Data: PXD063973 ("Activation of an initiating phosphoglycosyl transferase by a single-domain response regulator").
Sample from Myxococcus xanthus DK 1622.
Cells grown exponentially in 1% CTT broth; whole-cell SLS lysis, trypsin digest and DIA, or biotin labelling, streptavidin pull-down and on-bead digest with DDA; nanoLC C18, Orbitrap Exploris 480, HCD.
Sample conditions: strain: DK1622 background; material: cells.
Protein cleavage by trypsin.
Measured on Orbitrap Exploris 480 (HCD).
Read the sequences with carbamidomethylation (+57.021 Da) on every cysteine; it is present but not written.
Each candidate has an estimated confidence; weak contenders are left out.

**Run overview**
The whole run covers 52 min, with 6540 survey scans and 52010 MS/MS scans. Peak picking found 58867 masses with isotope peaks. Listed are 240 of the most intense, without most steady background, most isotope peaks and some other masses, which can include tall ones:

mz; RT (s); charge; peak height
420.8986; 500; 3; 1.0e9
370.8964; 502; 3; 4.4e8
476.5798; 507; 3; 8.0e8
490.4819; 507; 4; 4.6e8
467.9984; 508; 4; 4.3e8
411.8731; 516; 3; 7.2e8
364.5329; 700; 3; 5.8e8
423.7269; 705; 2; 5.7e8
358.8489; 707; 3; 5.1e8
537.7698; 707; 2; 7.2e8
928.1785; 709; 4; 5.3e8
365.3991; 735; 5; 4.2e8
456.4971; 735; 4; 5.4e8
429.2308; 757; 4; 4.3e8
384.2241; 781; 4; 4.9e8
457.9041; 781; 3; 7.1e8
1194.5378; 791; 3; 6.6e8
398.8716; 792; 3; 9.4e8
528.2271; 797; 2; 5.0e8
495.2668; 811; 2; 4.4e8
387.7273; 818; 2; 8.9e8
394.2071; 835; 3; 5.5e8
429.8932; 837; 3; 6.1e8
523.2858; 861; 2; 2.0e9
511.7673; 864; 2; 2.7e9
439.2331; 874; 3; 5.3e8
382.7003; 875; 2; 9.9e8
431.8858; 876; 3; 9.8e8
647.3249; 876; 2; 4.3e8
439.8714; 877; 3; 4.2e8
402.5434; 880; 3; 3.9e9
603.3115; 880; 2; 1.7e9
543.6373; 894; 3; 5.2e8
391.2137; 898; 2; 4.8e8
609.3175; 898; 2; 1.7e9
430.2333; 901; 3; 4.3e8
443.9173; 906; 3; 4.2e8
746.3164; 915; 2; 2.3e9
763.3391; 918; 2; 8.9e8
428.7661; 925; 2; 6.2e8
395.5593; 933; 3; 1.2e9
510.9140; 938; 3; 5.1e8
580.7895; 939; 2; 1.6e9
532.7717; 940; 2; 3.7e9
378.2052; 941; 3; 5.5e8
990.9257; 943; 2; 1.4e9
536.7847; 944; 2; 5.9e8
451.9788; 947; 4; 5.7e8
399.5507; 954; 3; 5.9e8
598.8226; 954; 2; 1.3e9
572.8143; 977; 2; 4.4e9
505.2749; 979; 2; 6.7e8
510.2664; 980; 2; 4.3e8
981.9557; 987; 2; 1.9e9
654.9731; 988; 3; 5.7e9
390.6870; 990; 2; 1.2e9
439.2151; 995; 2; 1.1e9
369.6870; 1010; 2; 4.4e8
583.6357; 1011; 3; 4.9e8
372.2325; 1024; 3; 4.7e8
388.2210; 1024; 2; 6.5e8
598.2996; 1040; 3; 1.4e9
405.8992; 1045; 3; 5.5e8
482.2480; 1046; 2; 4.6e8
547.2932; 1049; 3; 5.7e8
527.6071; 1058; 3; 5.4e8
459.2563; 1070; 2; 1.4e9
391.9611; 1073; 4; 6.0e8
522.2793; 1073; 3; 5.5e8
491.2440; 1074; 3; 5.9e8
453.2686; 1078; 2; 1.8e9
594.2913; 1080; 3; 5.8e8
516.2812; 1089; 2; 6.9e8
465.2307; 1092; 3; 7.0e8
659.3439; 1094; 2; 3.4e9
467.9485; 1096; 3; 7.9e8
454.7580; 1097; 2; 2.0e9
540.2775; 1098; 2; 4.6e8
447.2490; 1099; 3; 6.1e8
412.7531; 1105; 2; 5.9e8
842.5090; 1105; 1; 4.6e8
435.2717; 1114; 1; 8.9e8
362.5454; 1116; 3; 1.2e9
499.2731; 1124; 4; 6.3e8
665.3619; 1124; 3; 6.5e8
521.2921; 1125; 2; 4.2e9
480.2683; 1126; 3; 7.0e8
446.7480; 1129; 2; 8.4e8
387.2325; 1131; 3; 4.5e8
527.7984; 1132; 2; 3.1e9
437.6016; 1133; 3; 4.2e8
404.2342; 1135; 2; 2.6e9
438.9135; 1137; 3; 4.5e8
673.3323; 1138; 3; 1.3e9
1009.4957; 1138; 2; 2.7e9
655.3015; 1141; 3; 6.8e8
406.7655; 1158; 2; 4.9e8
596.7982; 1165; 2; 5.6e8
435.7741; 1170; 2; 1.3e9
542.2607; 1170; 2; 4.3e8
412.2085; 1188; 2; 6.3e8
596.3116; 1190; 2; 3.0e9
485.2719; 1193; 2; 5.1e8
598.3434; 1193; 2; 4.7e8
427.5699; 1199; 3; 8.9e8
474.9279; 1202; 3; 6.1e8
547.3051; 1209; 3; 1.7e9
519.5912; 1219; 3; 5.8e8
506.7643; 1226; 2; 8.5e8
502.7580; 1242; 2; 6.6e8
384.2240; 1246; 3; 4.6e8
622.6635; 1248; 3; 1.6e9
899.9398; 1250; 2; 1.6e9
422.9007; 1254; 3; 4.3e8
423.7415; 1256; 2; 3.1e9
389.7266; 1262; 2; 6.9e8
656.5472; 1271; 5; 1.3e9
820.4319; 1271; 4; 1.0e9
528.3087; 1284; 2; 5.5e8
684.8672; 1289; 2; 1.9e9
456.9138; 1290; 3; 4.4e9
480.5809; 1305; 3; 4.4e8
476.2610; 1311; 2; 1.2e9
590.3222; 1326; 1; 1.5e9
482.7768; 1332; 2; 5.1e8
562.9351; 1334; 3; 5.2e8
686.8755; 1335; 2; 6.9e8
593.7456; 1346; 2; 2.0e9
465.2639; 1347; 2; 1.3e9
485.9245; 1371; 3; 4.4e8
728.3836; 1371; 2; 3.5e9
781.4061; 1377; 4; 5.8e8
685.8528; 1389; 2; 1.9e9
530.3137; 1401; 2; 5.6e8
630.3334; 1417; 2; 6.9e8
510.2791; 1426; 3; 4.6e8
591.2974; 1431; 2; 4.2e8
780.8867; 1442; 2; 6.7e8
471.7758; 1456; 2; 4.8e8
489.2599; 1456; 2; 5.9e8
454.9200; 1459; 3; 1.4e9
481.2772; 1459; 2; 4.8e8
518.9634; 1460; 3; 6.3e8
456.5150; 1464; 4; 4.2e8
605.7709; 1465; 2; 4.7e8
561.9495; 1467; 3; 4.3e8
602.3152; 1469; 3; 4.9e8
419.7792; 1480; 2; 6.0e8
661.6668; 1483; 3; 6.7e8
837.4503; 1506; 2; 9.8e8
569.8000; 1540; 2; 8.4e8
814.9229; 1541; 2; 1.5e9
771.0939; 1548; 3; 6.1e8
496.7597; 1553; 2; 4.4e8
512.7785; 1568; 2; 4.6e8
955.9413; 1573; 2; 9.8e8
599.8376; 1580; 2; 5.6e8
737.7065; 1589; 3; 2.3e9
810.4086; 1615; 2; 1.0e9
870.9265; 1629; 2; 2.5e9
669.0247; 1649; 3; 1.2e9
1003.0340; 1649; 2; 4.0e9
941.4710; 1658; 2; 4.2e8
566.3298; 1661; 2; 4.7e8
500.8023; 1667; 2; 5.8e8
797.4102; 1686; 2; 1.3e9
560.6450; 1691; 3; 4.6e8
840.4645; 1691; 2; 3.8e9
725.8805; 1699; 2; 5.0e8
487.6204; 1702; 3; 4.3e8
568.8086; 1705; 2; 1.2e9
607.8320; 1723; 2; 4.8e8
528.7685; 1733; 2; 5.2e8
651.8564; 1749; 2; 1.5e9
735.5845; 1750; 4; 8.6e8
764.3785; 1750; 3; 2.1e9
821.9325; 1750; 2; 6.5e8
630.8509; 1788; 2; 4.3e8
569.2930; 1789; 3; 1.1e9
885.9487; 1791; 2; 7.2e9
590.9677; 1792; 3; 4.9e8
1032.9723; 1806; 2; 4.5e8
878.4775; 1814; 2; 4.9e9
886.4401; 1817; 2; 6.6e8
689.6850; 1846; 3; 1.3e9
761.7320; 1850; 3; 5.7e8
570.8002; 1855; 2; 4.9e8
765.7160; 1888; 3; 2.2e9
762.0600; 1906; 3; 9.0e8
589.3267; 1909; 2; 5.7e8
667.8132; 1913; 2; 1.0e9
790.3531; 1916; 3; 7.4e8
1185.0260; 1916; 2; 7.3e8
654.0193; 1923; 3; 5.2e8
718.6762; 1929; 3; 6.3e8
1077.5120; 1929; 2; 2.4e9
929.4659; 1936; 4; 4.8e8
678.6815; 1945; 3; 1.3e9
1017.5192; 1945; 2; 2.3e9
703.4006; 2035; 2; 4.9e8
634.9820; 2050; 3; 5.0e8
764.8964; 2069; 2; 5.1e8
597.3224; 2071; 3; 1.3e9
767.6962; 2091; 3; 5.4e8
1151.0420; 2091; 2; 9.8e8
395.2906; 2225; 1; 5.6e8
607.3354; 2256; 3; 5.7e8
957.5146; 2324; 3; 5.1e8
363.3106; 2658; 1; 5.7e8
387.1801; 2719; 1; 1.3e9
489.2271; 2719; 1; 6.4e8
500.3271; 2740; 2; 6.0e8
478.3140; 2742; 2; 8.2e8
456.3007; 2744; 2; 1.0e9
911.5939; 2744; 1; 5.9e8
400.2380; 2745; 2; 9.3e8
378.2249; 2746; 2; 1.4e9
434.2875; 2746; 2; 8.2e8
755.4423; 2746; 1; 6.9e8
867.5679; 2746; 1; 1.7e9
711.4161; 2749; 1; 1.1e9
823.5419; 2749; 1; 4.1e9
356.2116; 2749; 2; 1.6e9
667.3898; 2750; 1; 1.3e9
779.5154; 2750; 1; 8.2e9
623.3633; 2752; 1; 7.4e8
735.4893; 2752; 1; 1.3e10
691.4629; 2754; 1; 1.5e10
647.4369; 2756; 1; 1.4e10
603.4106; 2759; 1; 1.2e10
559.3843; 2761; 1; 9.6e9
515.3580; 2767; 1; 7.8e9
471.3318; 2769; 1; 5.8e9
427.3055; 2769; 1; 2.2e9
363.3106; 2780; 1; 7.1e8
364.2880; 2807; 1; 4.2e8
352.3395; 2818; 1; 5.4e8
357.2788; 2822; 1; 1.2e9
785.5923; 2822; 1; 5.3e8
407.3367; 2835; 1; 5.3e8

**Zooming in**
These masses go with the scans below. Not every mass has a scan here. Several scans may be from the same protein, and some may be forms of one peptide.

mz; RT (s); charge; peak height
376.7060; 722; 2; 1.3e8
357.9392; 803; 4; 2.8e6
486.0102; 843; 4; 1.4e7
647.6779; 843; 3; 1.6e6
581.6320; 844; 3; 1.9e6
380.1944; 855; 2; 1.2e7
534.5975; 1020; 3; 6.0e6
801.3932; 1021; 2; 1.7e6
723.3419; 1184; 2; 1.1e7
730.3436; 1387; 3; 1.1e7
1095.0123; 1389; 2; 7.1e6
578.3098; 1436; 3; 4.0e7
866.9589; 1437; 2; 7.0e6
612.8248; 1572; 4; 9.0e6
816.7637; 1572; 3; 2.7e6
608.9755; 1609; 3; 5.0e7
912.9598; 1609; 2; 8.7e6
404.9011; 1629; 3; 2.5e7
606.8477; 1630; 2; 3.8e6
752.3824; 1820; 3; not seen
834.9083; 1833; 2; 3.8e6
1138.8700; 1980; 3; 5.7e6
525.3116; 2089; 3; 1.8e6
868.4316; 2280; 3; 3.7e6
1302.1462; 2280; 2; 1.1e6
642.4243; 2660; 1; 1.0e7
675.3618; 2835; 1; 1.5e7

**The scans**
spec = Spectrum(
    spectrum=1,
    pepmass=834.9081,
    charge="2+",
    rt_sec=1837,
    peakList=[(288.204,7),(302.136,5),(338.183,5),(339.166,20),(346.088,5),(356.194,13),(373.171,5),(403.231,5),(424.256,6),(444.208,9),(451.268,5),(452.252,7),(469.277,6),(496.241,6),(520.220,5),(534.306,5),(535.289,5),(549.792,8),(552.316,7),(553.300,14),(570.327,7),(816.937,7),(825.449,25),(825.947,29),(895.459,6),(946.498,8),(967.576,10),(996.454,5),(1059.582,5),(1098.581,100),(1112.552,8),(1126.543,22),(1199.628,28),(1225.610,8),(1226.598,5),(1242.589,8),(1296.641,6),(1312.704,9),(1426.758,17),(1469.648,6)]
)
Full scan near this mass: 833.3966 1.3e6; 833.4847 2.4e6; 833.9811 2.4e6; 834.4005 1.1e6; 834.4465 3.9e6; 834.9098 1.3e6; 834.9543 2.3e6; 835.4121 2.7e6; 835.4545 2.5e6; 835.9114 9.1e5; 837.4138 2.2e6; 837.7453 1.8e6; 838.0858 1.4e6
Peptide: SDVAAVGSSPDFEFLK
Conf.: probable
Annotation:
b3: 302.136
b4: 373.171
b5: 444.208
y7: 895.459
y10: 1126.543
y11: 1225.610
y12: 1296.641
Probably co-isolated: QLNLTPEQLEVLDR (2+), giving b3 356.194, y3 403.231, b4 469.277, b5 570.327, y9 1098.581, y10 1199.628, y11 1312.704, y12 1426.758

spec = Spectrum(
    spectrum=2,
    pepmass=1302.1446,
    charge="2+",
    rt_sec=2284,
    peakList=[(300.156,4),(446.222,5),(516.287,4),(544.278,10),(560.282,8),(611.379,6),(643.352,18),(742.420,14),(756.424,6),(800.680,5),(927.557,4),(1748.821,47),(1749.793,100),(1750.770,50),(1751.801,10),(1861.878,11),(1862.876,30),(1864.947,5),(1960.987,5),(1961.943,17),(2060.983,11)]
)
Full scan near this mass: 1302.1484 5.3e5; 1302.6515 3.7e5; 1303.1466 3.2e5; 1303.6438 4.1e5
Peptide: MLAEVVVLPQEEYENWIQEQR
Conf.: probable
Annotation:
int AEV: 300.156
a5: 516.287
b5: 544.278
y4: 560.282
b6: 643.352
b7: 742.420
y14: 1861.878

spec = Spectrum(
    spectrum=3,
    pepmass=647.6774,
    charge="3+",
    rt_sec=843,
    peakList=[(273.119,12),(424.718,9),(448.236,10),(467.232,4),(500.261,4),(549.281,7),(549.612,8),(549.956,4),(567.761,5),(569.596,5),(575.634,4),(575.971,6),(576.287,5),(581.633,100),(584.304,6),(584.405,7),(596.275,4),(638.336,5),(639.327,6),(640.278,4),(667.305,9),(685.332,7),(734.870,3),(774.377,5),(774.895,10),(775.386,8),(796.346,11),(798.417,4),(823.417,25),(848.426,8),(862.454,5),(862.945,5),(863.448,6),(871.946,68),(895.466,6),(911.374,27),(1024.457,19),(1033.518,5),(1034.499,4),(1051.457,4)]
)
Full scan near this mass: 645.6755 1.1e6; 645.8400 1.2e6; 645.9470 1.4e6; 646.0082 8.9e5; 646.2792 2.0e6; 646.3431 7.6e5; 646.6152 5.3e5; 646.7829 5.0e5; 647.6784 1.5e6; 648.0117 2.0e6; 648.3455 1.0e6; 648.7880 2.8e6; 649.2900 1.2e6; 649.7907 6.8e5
Peptide: VVPPPREAEAPLSEGHGAK
Conf.: probable
Annotation:
y9++: 448.236
y16+++: 549.281
y16+++ isotope: 549.612
y17+++: 581.633
y7-H2O: 667.305
y7: 685.332
y15++: 774.895
y8: 798.417
y16++: 823.417
b17++: 862.454
y17-H2O++: 862.945
y17-NH3++: 863.448
y17++: 871.946
y9: 895.466

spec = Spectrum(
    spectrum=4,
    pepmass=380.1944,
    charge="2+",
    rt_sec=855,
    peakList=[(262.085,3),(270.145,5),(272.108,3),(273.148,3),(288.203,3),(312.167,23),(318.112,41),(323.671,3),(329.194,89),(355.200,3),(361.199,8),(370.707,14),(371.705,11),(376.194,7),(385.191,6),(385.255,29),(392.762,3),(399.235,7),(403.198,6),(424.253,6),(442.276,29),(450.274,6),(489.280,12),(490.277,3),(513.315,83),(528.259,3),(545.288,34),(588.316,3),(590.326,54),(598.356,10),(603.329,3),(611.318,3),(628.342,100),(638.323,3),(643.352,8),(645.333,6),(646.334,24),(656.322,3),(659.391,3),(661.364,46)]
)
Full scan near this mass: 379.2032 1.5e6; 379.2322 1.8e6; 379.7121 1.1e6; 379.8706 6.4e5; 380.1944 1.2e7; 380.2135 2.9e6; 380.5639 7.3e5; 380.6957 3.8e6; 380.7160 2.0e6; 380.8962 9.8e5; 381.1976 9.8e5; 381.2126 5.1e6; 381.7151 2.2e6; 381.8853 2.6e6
Peptide: MDALPGR
Conf.: confident
Annotation:
y3-NH3: 312.167
b3: 318.112
y3: 329.194
y4: 442.276
y5: 513.315
y6-NH3: 611.318
y6: 628.342

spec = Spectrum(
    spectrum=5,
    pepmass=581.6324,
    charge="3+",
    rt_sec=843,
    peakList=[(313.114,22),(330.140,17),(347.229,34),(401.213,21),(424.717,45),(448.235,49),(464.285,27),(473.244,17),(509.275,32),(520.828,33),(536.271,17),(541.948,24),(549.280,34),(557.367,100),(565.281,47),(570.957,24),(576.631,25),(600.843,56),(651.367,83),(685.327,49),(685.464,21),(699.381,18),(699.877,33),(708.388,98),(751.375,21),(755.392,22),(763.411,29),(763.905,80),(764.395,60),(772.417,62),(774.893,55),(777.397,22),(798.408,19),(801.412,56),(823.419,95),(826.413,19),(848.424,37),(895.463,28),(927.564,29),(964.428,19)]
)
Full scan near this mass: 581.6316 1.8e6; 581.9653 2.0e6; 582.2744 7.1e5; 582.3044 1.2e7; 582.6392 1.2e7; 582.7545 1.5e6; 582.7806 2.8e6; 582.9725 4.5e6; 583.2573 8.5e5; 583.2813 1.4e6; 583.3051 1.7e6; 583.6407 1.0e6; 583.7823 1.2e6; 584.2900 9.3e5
Compared with scan 3, this peptide measures about 198.14 Da lighter. The two peak together, so the shorter may have broken off the longer in the ion source. Shared peaks include scan 3's y7, y8, y9, y9++, y15++, y16++ and y16+++.
Peptide: PPPREAEAPLSEGHGAK
Conf.: probable
Annotation:
b8++: 424.717
y9++: 448.235
b9++: 473.244
y16+++: 549.280
y7: 685.327
y15++: 774.893
y8: 798.408
y16++: 823.419
b8: 848.424
y9: 895.463

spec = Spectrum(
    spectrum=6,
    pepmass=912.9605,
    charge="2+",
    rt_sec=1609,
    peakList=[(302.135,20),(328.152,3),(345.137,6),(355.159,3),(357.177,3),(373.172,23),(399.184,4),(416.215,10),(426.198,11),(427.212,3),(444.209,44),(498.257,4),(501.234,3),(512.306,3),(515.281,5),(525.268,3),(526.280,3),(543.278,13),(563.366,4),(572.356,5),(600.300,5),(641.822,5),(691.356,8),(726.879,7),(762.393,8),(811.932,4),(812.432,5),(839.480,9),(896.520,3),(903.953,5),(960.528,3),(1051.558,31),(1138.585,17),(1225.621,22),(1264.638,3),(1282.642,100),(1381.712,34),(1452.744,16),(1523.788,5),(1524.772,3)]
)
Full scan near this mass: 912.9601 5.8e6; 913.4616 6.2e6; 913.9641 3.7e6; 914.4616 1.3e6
Relative to scan 1, this peptide measures about 156.10 Da heavier. Recurring here: scan 1's b3, b4 and b5. Moved by the same mass: that scan's y7 to 1051.558 (y8 here), y10 to 1282.642 (y11 here), y11 to 1381.712 (y12 here), y12 to 1452.744 (y13 here).
Peptide: SDVAAVGSSPDFEFLKR
Conf.: confident
Annotation:
b3: 302.135
b4-H2O: 355.159
int DVAA: 357.177
b4: 373.172
a5: 416.215
b5-H2O: 426.198
b5: 444.209
a6: 515.281
b6-H2O: 525.268
y8++: 526.280
b6: 543.278
y4: 563.366
b7: 600.300
y11++: 641.822
y12++: 691.356
y13++: 726.879
y14++: 762.393
y15++: 811.932
y15++ isotope: 812.432
y6: 839.480
parent-H2O++: 903.953
y8: 1051.558
y9: 1138.585
y10: 1225.621
y11-H2O: 1264.638
y11: 1282.642
y12: 1381.712
y13: 1452.744
y14: 1523.788

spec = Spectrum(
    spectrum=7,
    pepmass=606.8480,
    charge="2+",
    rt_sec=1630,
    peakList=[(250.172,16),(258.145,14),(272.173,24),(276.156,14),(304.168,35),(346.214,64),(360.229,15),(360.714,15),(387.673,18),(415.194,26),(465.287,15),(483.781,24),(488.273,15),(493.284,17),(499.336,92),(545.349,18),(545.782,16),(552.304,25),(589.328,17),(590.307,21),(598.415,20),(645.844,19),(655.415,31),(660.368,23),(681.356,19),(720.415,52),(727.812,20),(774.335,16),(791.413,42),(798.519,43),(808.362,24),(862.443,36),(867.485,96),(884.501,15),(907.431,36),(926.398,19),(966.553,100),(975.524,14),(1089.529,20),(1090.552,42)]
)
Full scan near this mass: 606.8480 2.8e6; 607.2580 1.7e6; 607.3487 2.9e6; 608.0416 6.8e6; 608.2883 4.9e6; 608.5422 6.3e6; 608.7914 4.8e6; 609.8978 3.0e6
Peptide: FVVFLPHTPR
Conf.: confident
Annotation:
y2: 272.173
y5++: 304.168
b3: 346.214
int VFL: 360.229
y6++: 360.714
a4: 465.287
y8++: 483.781
b4: 493.284
y5-H2O: 589.328
y5-NH3: 590.307
y6: 720.415
y7: 867.485
y8: 966.553

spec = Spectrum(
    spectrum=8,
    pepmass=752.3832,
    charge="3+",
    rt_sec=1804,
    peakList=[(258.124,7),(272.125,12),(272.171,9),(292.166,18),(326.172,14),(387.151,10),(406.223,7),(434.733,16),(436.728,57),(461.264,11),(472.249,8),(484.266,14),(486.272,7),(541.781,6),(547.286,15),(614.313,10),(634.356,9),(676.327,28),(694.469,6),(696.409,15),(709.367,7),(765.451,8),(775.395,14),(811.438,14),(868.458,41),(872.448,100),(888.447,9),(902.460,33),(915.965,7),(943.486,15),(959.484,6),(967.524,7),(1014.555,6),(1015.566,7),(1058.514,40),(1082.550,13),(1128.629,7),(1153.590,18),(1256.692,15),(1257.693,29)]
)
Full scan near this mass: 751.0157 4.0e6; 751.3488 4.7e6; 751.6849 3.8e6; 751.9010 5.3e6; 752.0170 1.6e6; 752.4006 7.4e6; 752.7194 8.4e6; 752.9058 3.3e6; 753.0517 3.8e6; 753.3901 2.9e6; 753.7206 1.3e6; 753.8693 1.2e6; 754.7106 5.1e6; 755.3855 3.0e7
Peptide: MVPPPPPPLDGVDAPVESVDAR
Conf.: probable
Annotation:
int DGV: 272.125
int PPP: 292.166
int PLD: 326.172
int DGVD: 387.151
y8++: 436.728
y9++: 472.249
int PPPPP: 486.272
y5: 547.286
y6: 676.327
y7: 775.395
y8: 872.448
y18++: 915.965
y9: 943.486
y10: 1058.514

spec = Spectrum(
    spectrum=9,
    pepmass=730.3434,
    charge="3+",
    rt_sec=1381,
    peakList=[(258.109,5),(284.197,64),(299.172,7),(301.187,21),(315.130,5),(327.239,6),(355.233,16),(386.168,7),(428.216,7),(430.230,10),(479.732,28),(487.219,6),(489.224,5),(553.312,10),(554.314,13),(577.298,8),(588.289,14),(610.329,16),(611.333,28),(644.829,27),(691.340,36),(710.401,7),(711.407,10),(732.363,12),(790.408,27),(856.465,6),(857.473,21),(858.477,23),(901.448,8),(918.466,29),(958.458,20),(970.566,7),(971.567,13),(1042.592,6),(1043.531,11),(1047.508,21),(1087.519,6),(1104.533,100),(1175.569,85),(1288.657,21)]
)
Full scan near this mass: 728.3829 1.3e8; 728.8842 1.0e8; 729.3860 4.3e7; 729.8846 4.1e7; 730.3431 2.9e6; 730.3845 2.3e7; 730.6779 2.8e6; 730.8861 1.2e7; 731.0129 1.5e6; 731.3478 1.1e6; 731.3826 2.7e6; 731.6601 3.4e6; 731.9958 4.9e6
Peptide: GMPPPPPLDEEAPEAESAQAR
Conf.: possible
Annotation:
y9++: 479.732
y7: 732.363
y9: 958.458

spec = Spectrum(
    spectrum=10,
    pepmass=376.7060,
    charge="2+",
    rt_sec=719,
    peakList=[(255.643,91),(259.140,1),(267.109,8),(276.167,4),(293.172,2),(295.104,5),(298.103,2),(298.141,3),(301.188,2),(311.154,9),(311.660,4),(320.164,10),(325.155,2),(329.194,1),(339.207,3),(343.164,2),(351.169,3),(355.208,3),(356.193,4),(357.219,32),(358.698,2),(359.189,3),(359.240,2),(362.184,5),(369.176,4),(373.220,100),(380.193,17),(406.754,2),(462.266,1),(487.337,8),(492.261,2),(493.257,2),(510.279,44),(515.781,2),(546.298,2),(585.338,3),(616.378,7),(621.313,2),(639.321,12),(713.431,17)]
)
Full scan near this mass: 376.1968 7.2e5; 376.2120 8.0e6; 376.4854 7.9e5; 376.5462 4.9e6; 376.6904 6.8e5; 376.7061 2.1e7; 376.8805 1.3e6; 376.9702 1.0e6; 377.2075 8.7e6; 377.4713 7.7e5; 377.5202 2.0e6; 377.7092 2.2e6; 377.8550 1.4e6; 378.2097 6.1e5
Peptide: no confident match

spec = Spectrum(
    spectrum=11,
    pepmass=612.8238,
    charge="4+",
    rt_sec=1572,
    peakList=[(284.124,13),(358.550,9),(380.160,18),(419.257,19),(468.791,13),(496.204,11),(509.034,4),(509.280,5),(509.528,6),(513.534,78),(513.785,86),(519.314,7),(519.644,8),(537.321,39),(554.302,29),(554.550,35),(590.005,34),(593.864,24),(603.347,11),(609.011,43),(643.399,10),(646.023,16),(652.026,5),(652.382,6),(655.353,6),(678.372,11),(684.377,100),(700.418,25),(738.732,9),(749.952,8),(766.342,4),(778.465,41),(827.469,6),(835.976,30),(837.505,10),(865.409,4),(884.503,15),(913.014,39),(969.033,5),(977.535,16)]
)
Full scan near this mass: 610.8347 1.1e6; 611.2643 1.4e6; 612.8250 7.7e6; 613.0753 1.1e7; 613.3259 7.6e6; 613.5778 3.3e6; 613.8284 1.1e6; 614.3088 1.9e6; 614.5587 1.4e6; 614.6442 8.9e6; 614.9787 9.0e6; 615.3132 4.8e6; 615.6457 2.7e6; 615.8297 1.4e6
Peptide: FSYPEGPN(deam)GVNVLHVPVNRPVR
Conf.: confident
Annotation:
int PEG: 284.124
y9+++: 358.550
b3-H2O: 380.160
y7++: 419.257
y8++: 468.791
int PEGPN(deam): 496.204
y19++++: 513.534
y19++++ isotope: 513.785
y14+++: 519.314
y14+++ isotope: 519.644
y9++: 537.321
y20++++: 554.302
y20++++ isotope: 554.550
y16+++: 590.005
y10++: 593.864
y17+++: 609.011
y11++: 643.399
y18+++: 652.026
y19+++: 684.377
y12++: 700.418
y20+++: 738.732
y13++: 749.952
y14++: 778.465
y15-NH3++: 827.469
y15++: 835.976
y7: 837.505
y16++: 884.503
y17++: 913.014
y18++: 977.535

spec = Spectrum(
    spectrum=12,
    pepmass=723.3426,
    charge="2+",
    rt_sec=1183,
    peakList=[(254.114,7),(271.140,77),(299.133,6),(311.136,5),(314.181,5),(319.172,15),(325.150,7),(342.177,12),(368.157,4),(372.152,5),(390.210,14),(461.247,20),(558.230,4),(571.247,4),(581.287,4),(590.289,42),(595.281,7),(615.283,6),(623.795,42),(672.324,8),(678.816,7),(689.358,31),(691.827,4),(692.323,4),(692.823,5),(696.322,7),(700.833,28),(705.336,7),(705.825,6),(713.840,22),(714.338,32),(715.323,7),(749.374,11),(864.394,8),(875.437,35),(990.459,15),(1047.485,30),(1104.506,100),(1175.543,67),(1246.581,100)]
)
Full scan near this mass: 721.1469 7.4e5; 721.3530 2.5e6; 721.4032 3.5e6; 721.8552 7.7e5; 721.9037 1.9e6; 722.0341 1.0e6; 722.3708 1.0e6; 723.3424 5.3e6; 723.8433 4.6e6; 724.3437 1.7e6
Peptide: AQAAGGDWVEAASGR
Conf.: confident
Annotation:
b3-NH3: 254.114
b3: 271.140
a4: 314.181
y3: 319.172
b4-NH3: 325.150
b4: 342.177
y4: 390.210
y5: 461.247
b7: 571.247
y6: 590.289
y13-NH3++: 615.283
y13++: 623.795
y14-H2O++: 678.816
y7: 689.358
parent-H2O++: 714.338
y8: 875.437
y9: 990.459
y10: 1047.485
y11: 1104.506
y12: 1175.543
y13: 1246.581

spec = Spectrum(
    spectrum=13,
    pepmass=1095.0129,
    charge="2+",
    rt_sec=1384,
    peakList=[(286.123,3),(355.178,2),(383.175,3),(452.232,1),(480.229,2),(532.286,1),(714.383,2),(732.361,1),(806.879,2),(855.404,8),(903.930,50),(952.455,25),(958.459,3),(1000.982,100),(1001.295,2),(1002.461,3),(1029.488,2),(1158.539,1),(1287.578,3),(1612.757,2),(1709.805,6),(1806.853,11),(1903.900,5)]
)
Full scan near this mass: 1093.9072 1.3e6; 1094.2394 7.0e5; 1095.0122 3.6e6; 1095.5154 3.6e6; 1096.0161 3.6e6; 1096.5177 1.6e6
Peptide: GMPPPPPLDEEAPEAESAQAR
Conf.: confident
Annotation:
b3: 286.123
a4: 355.178
b4: 383.175
a5: 452.232
b5: 480.229
y5: 532.286
y7: 732.361
y15++: 806.879
y16++: 855.404
y17++: 903.930
y18++: 952.455
y9: 958.459
y19++: 1000.982
y10: 1029.488
y11: 1158.539
y12: 1287.578
y15: 1612.757
y16: 1709.805
y17: 1806.853
y18: 1903.900

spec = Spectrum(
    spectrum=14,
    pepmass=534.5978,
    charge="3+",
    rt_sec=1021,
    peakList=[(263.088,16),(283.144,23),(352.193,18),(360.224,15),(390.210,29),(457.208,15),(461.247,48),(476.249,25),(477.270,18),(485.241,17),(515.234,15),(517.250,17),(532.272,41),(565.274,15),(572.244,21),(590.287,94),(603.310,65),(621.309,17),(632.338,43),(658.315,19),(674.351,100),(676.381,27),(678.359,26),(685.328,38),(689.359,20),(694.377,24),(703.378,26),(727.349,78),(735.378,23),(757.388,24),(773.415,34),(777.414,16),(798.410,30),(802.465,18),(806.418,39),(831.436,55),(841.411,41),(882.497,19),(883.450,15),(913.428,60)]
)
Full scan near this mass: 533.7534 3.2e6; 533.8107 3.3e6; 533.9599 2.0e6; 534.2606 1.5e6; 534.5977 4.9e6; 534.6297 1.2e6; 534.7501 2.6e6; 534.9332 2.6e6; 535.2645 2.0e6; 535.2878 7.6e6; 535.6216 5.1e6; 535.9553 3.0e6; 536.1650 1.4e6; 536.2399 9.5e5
Relative to scan 12, this peptide measures about 156.10 Da heavier. The peaks in common include that scan's y4, y5, y6 and y7. Shifted by that mass: scan 12's b7 to 727.349 (b8 here).
Peptide: RAQAAGGDWVEAASGR
Conf.: probable
Annotation:
y4: 390.210
y5: 461.247
y6: 590.287
y7: 689.359
b8: 727.349
b9: 913.428
Probably co-isolated: KSTPFAAQVAAGDAAAK (3+), giving y4 360.224, y6 532.272, y7 603.310, b6 632.338, y8 674.351, b7 703.378, y9 773.415, b8 831.436

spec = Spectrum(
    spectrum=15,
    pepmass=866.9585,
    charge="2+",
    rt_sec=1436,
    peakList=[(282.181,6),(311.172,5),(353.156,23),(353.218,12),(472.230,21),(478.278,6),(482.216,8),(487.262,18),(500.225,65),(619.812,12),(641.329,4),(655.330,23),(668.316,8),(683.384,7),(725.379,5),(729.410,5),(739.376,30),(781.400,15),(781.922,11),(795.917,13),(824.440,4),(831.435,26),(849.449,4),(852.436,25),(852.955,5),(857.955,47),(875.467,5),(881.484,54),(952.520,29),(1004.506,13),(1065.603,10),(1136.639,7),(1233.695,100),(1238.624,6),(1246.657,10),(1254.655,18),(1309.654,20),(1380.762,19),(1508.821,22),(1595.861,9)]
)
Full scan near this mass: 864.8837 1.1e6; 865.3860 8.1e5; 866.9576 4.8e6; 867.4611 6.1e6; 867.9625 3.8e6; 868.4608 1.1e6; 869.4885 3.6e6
Peptide: HSGAFPALAPTPVPGASR
Conf.: confident
Annotation:
int PAL: 282.181
b4: 353.156
int PALA: 353.218
a5: 472.230
b5-H2O: 482.216
y5: 487.262
b5: 500.225
b7: 668.316
y7: 683.384
b8: 781.400
a9: 824.440
b9: 852.436
parent-H2O++: 857.955
y9: 881.484
y10: 952.520
y11: 1065.603
y12: 1136.639
y13: 1233.695
b13: 1246.657
y14: 1380.762
y16: 1508.821
y17: 1595.861

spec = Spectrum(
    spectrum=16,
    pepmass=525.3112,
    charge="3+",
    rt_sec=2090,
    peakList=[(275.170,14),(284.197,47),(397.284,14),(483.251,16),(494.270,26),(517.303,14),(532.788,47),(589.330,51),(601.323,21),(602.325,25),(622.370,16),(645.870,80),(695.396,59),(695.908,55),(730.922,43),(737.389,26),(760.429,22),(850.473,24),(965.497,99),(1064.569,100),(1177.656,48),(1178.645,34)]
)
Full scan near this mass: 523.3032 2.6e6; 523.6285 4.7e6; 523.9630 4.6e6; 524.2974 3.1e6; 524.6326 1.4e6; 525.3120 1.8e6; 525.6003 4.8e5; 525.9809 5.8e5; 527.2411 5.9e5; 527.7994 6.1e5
Peptide: IAVLLVDIDKFAEK
Conf.: confident
Annotation:
b3: 284.197
b4: 397.284
y8++: 483.251
y4: 494.270
y9++: 532.788
y10++: 589.330
y5: 622.370
y11++: 645.870
y12++: 695.396
y13++: 730.922
y6: 737.389
y7: 850.473
y8: 965.497
y9: 1064.569
y10: 1177.656

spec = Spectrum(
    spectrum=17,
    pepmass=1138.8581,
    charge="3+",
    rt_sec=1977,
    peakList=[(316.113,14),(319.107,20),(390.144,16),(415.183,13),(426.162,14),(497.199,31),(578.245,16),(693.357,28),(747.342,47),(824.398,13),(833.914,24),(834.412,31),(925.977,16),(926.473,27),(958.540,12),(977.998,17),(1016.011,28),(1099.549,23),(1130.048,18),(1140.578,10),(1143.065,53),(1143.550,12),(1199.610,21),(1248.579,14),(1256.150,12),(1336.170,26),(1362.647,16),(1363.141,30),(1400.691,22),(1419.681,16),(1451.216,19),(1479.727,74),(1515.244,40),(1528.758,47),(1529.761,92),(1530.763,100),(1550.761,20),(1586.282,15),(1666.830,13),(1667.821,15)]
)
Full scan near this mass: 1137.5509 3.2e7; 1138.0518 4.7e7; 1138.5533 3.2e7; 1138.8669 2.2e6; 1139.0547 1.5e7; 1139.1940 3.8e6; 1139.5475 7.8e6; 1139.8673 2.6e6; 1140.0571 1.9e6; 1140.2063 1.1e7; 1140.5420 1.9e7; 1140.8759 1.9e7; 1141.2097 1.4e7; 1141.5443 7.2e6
Peptide: VDEAYITQSMMDPGAHLVAGYQNVMPTYQGK
Conf.: possible
Annotation:
b4: 415.183
b5: 578.245
y6: 693.357
y7: 824.398
y19++: 1016.011
y21-H2O++: 1130.048

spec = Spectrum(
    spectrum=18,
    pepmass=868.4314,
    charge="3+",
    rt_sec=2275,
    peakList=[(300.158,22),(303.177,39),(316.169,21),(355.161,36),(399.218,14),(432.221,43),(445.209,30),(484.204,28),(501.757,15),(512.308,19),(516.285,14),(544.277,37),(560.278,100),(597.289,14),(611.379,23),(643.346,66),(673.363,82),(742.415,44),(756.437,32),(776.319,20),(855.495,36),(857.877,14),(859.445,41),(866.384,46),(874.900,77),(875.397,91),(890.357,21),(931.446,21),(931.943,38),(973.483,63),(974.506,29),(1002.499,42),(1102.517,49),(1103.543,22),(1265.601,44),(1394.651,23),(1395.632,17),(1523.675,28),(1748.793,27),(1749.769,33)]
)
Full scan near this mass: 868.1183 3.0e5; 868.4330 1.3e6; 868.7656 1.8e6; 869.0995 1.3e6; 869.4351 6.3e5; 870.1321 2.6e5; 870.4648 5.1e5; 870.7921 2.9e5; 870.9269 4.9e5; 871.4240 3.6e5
Same neutral mass as scan 2, at another charge and at about the same time. The peaks in common include that scan's b5, b6, b7 and y4.
Peptide: MLAEVVVLPQEEYENWIQEQR
Conf.: confident
Annotation:
int AEV: 300.158
y2: 303.177
b3: 316.169
int PQE: 355.161
y3: 432.221
b4: 445.209
int PQEE: 484.204
a5: 516.285
b5: 544.277
y4: 560.278
b6: 643.346
y5: 673.363
b7: 742.415
b8: 855.495
y6: 859.445
y13-NH3++: 866.384
y13++: 874.900
y13++ isotope: 875.397
y14++: 931.446
y14++ isotope: 931.943
y7: 973.483
y8: 1102.517
y9: 1265.601
y10: 1394.651
y11: 1523.675
y13: 1748.793

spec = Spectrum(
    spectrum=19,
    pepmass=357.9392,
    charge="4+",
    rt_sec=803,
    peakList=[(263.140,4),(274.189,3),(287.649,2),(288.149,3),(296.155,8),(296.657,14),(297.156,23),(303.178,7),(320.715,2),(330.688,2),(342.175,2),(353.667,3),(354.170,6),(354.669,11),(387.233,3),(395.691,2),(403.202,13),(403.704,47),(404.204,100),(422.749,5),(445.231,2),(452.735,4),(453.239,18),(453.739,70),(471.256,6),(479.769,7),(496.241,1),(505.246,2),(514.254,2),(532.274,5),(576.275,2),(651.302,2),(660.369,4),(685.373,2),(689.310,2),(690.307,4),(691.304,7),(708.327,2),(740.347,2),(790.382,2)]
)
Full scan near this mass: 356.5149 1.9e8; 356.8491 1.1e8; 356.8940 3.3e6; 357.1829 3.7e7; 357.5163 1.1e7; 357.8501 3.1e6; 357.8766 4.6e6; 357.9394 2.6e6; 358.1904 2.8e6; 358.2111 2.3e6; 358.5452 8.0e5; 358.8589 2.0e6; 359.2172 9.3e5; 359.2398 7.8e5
Peptide: FSDRPHLSSVAGR
Conf.: probable
Annotation:
y3: 303.178
y9-NH3++: 453.739
b9-H2O++: 505.246
b9++: 514.254
b6: 740.347

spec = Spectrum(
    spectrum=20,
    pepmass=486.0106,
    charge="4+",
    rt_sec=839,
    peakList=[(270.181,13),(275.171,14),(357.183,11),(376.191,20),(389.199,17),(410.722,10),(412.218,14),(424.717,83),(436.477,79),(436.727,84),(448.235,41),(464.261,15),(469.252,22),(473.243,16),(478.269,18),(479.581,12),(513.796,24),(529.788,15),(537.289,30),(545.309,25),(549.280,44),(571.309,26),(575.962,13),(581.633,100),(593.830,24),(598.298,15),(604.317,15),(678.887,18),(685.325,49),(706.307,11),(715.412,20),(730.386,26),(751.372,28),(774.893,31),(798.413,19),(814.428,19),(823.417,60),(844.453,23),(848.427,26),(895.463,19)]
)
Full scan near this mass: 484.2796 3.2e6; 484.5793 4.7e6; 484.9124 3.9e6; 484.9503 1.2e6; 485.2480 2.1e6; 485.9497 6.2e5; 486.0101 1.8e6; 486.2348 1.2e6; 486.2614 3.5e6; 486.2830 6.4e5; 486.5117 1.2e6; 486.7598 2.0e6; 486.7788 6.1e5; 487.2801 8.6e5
Same neutral mass as scan 3, at another charge and at about the same time. Shared peaks include scan 3's y7, y8, y9, y9++, y15++, y16++, y16+++ and y17+++.
Peptide: VVPPPREAEAPLSEGHGAK
Conf.: confident
Annotation:
y3: 275.171
y17++++: 436.477
y17++++ isotope: 436.727
y9++: 448.235
y5: 469.252
y16+++: 549.280
y17+++: 581.633
y6: 598.298
y7: 685.325
y15++: 774.893
y8: 798.413
y16++: 823.417
y9: 895.463

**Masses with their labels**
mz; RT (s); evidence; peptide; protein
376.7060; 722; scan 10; unknown; -
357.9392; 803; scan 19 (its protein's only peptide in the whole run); FSDRPHLSSVAGR; Uncharacterized protein (Q1D9K1) (rests on one peptide)
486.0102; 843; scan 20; VVPPPREAEAPLSEGHGAK; Response regulator/GGDEF domain protein (Q1D1I3)
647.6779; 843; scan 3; VVPPPREAEAPLSEGHGAK; Response regulator/GGDEF domain protein (Q1D1I3)
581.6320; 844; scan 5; PPPREAEAPLSEGHGAK; Response regulator/GGDEF domain protein (Q1D1I3)
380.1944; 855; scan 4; MDALPGR; coxB
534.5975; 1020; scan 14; RAQAAGGDWVEAASGR; Response regulator/GGDEF domain protein (Q1D1I3)
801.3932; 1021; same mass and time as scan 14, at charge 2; RAQAAGGDWVEAASGR; Response regulator/GGDEF domain protein (Q1D1I3)
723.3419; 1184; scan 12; AQAAGGDWVEAASGR; Response regulator/GGDEF domain protein (Q1D1I3)
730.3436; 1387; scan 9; GMPPPPPLDEEAPEAESAQAR (uncertain); Response regulator/GGDEF domain protein (Q1D1I3), if the peptide is right
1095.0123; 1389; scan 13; GMPPPPPLDEEAPEAESAQAR; Response regulator/GGDEF domain protein (Q1D1I3)
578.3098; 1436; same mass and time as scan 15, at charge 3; HSGAFPALAPTPVPGASR; Response regulator/GGDEF domain protein (Q1D1I3)
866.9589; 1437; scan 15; HSGAFPALAPTPVPGASR; Response regulator/GGDEF domain protein (Q1D1I3)
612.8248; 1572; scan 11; FSYPEGPN(deam)GVNVLHVPVNRPVR; coxB
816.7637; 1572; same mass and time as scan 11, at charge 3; FSYPEGPN(deam)GVNVLHVPVNRPVR; coxB
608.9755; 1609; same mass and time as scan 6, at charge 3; SDVAAVGSSPDFEFLKR; Response regulator/GGDEF domain protein (Q1D1I3)
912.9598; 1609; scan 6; SDVAAVGSSPDFEFLKR; Response regulator/GGDEF domain protein (Q1D1I3)
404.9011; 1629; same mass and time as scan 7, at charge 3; FVVFLPHTPR; Response regulator/GGDEF domain protein (Q1D1I3)
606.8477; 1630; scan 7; FVVFLPHTPR; Response regulator/GGDEF domain protein (Q1D1I3)
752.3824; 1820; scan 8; MVPPPPPPLDGVDAPVESVDAR; Response regulator/GGDEF domain protein (Q1D1I3)
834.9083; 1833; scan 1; SDVAAVGSSPDFEFLK; Response regulator/GGDEF domain protein (Q1D1I3)
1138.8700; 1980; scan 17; VDEAYITQSMMDPGAHLVAGYQNVMPTYQGK (uncertain); coxB, if the peptide is right
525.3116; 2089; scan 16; IAVLLVDIDKFAEK; Response regulator/GGDEF domain protein (Q1D1I3)
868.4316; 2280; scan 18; MLAEVVVLPQEEYENWIQEQR; coxB
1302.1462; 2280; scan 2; MLAEVVVLPQEEYENWIQEQR; coxB
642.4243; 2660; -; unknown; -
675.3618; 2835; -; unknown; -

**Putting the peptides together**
- Scans 1, 3, 5, 6, 7, 8, 12, 13, 14, 15, 16 and 20: 11 peptides of Response regulator/GGDEF domain protein (MXAN_5340, Q1D1I3). These scans cover residues 157-218, 351-368, 372-388, 404-417, 455-464 and 527-542 of its 546 residues. Scan 9 may belong here too.
- Scans 2, 4, 11 and 18: 3 peptides of cytochrome-c oxidase (coxB, Q1CZF2). These scans cover residues 116-137, 158-164 and 193-213 of its 348 residues. Scan 17 may belong here too.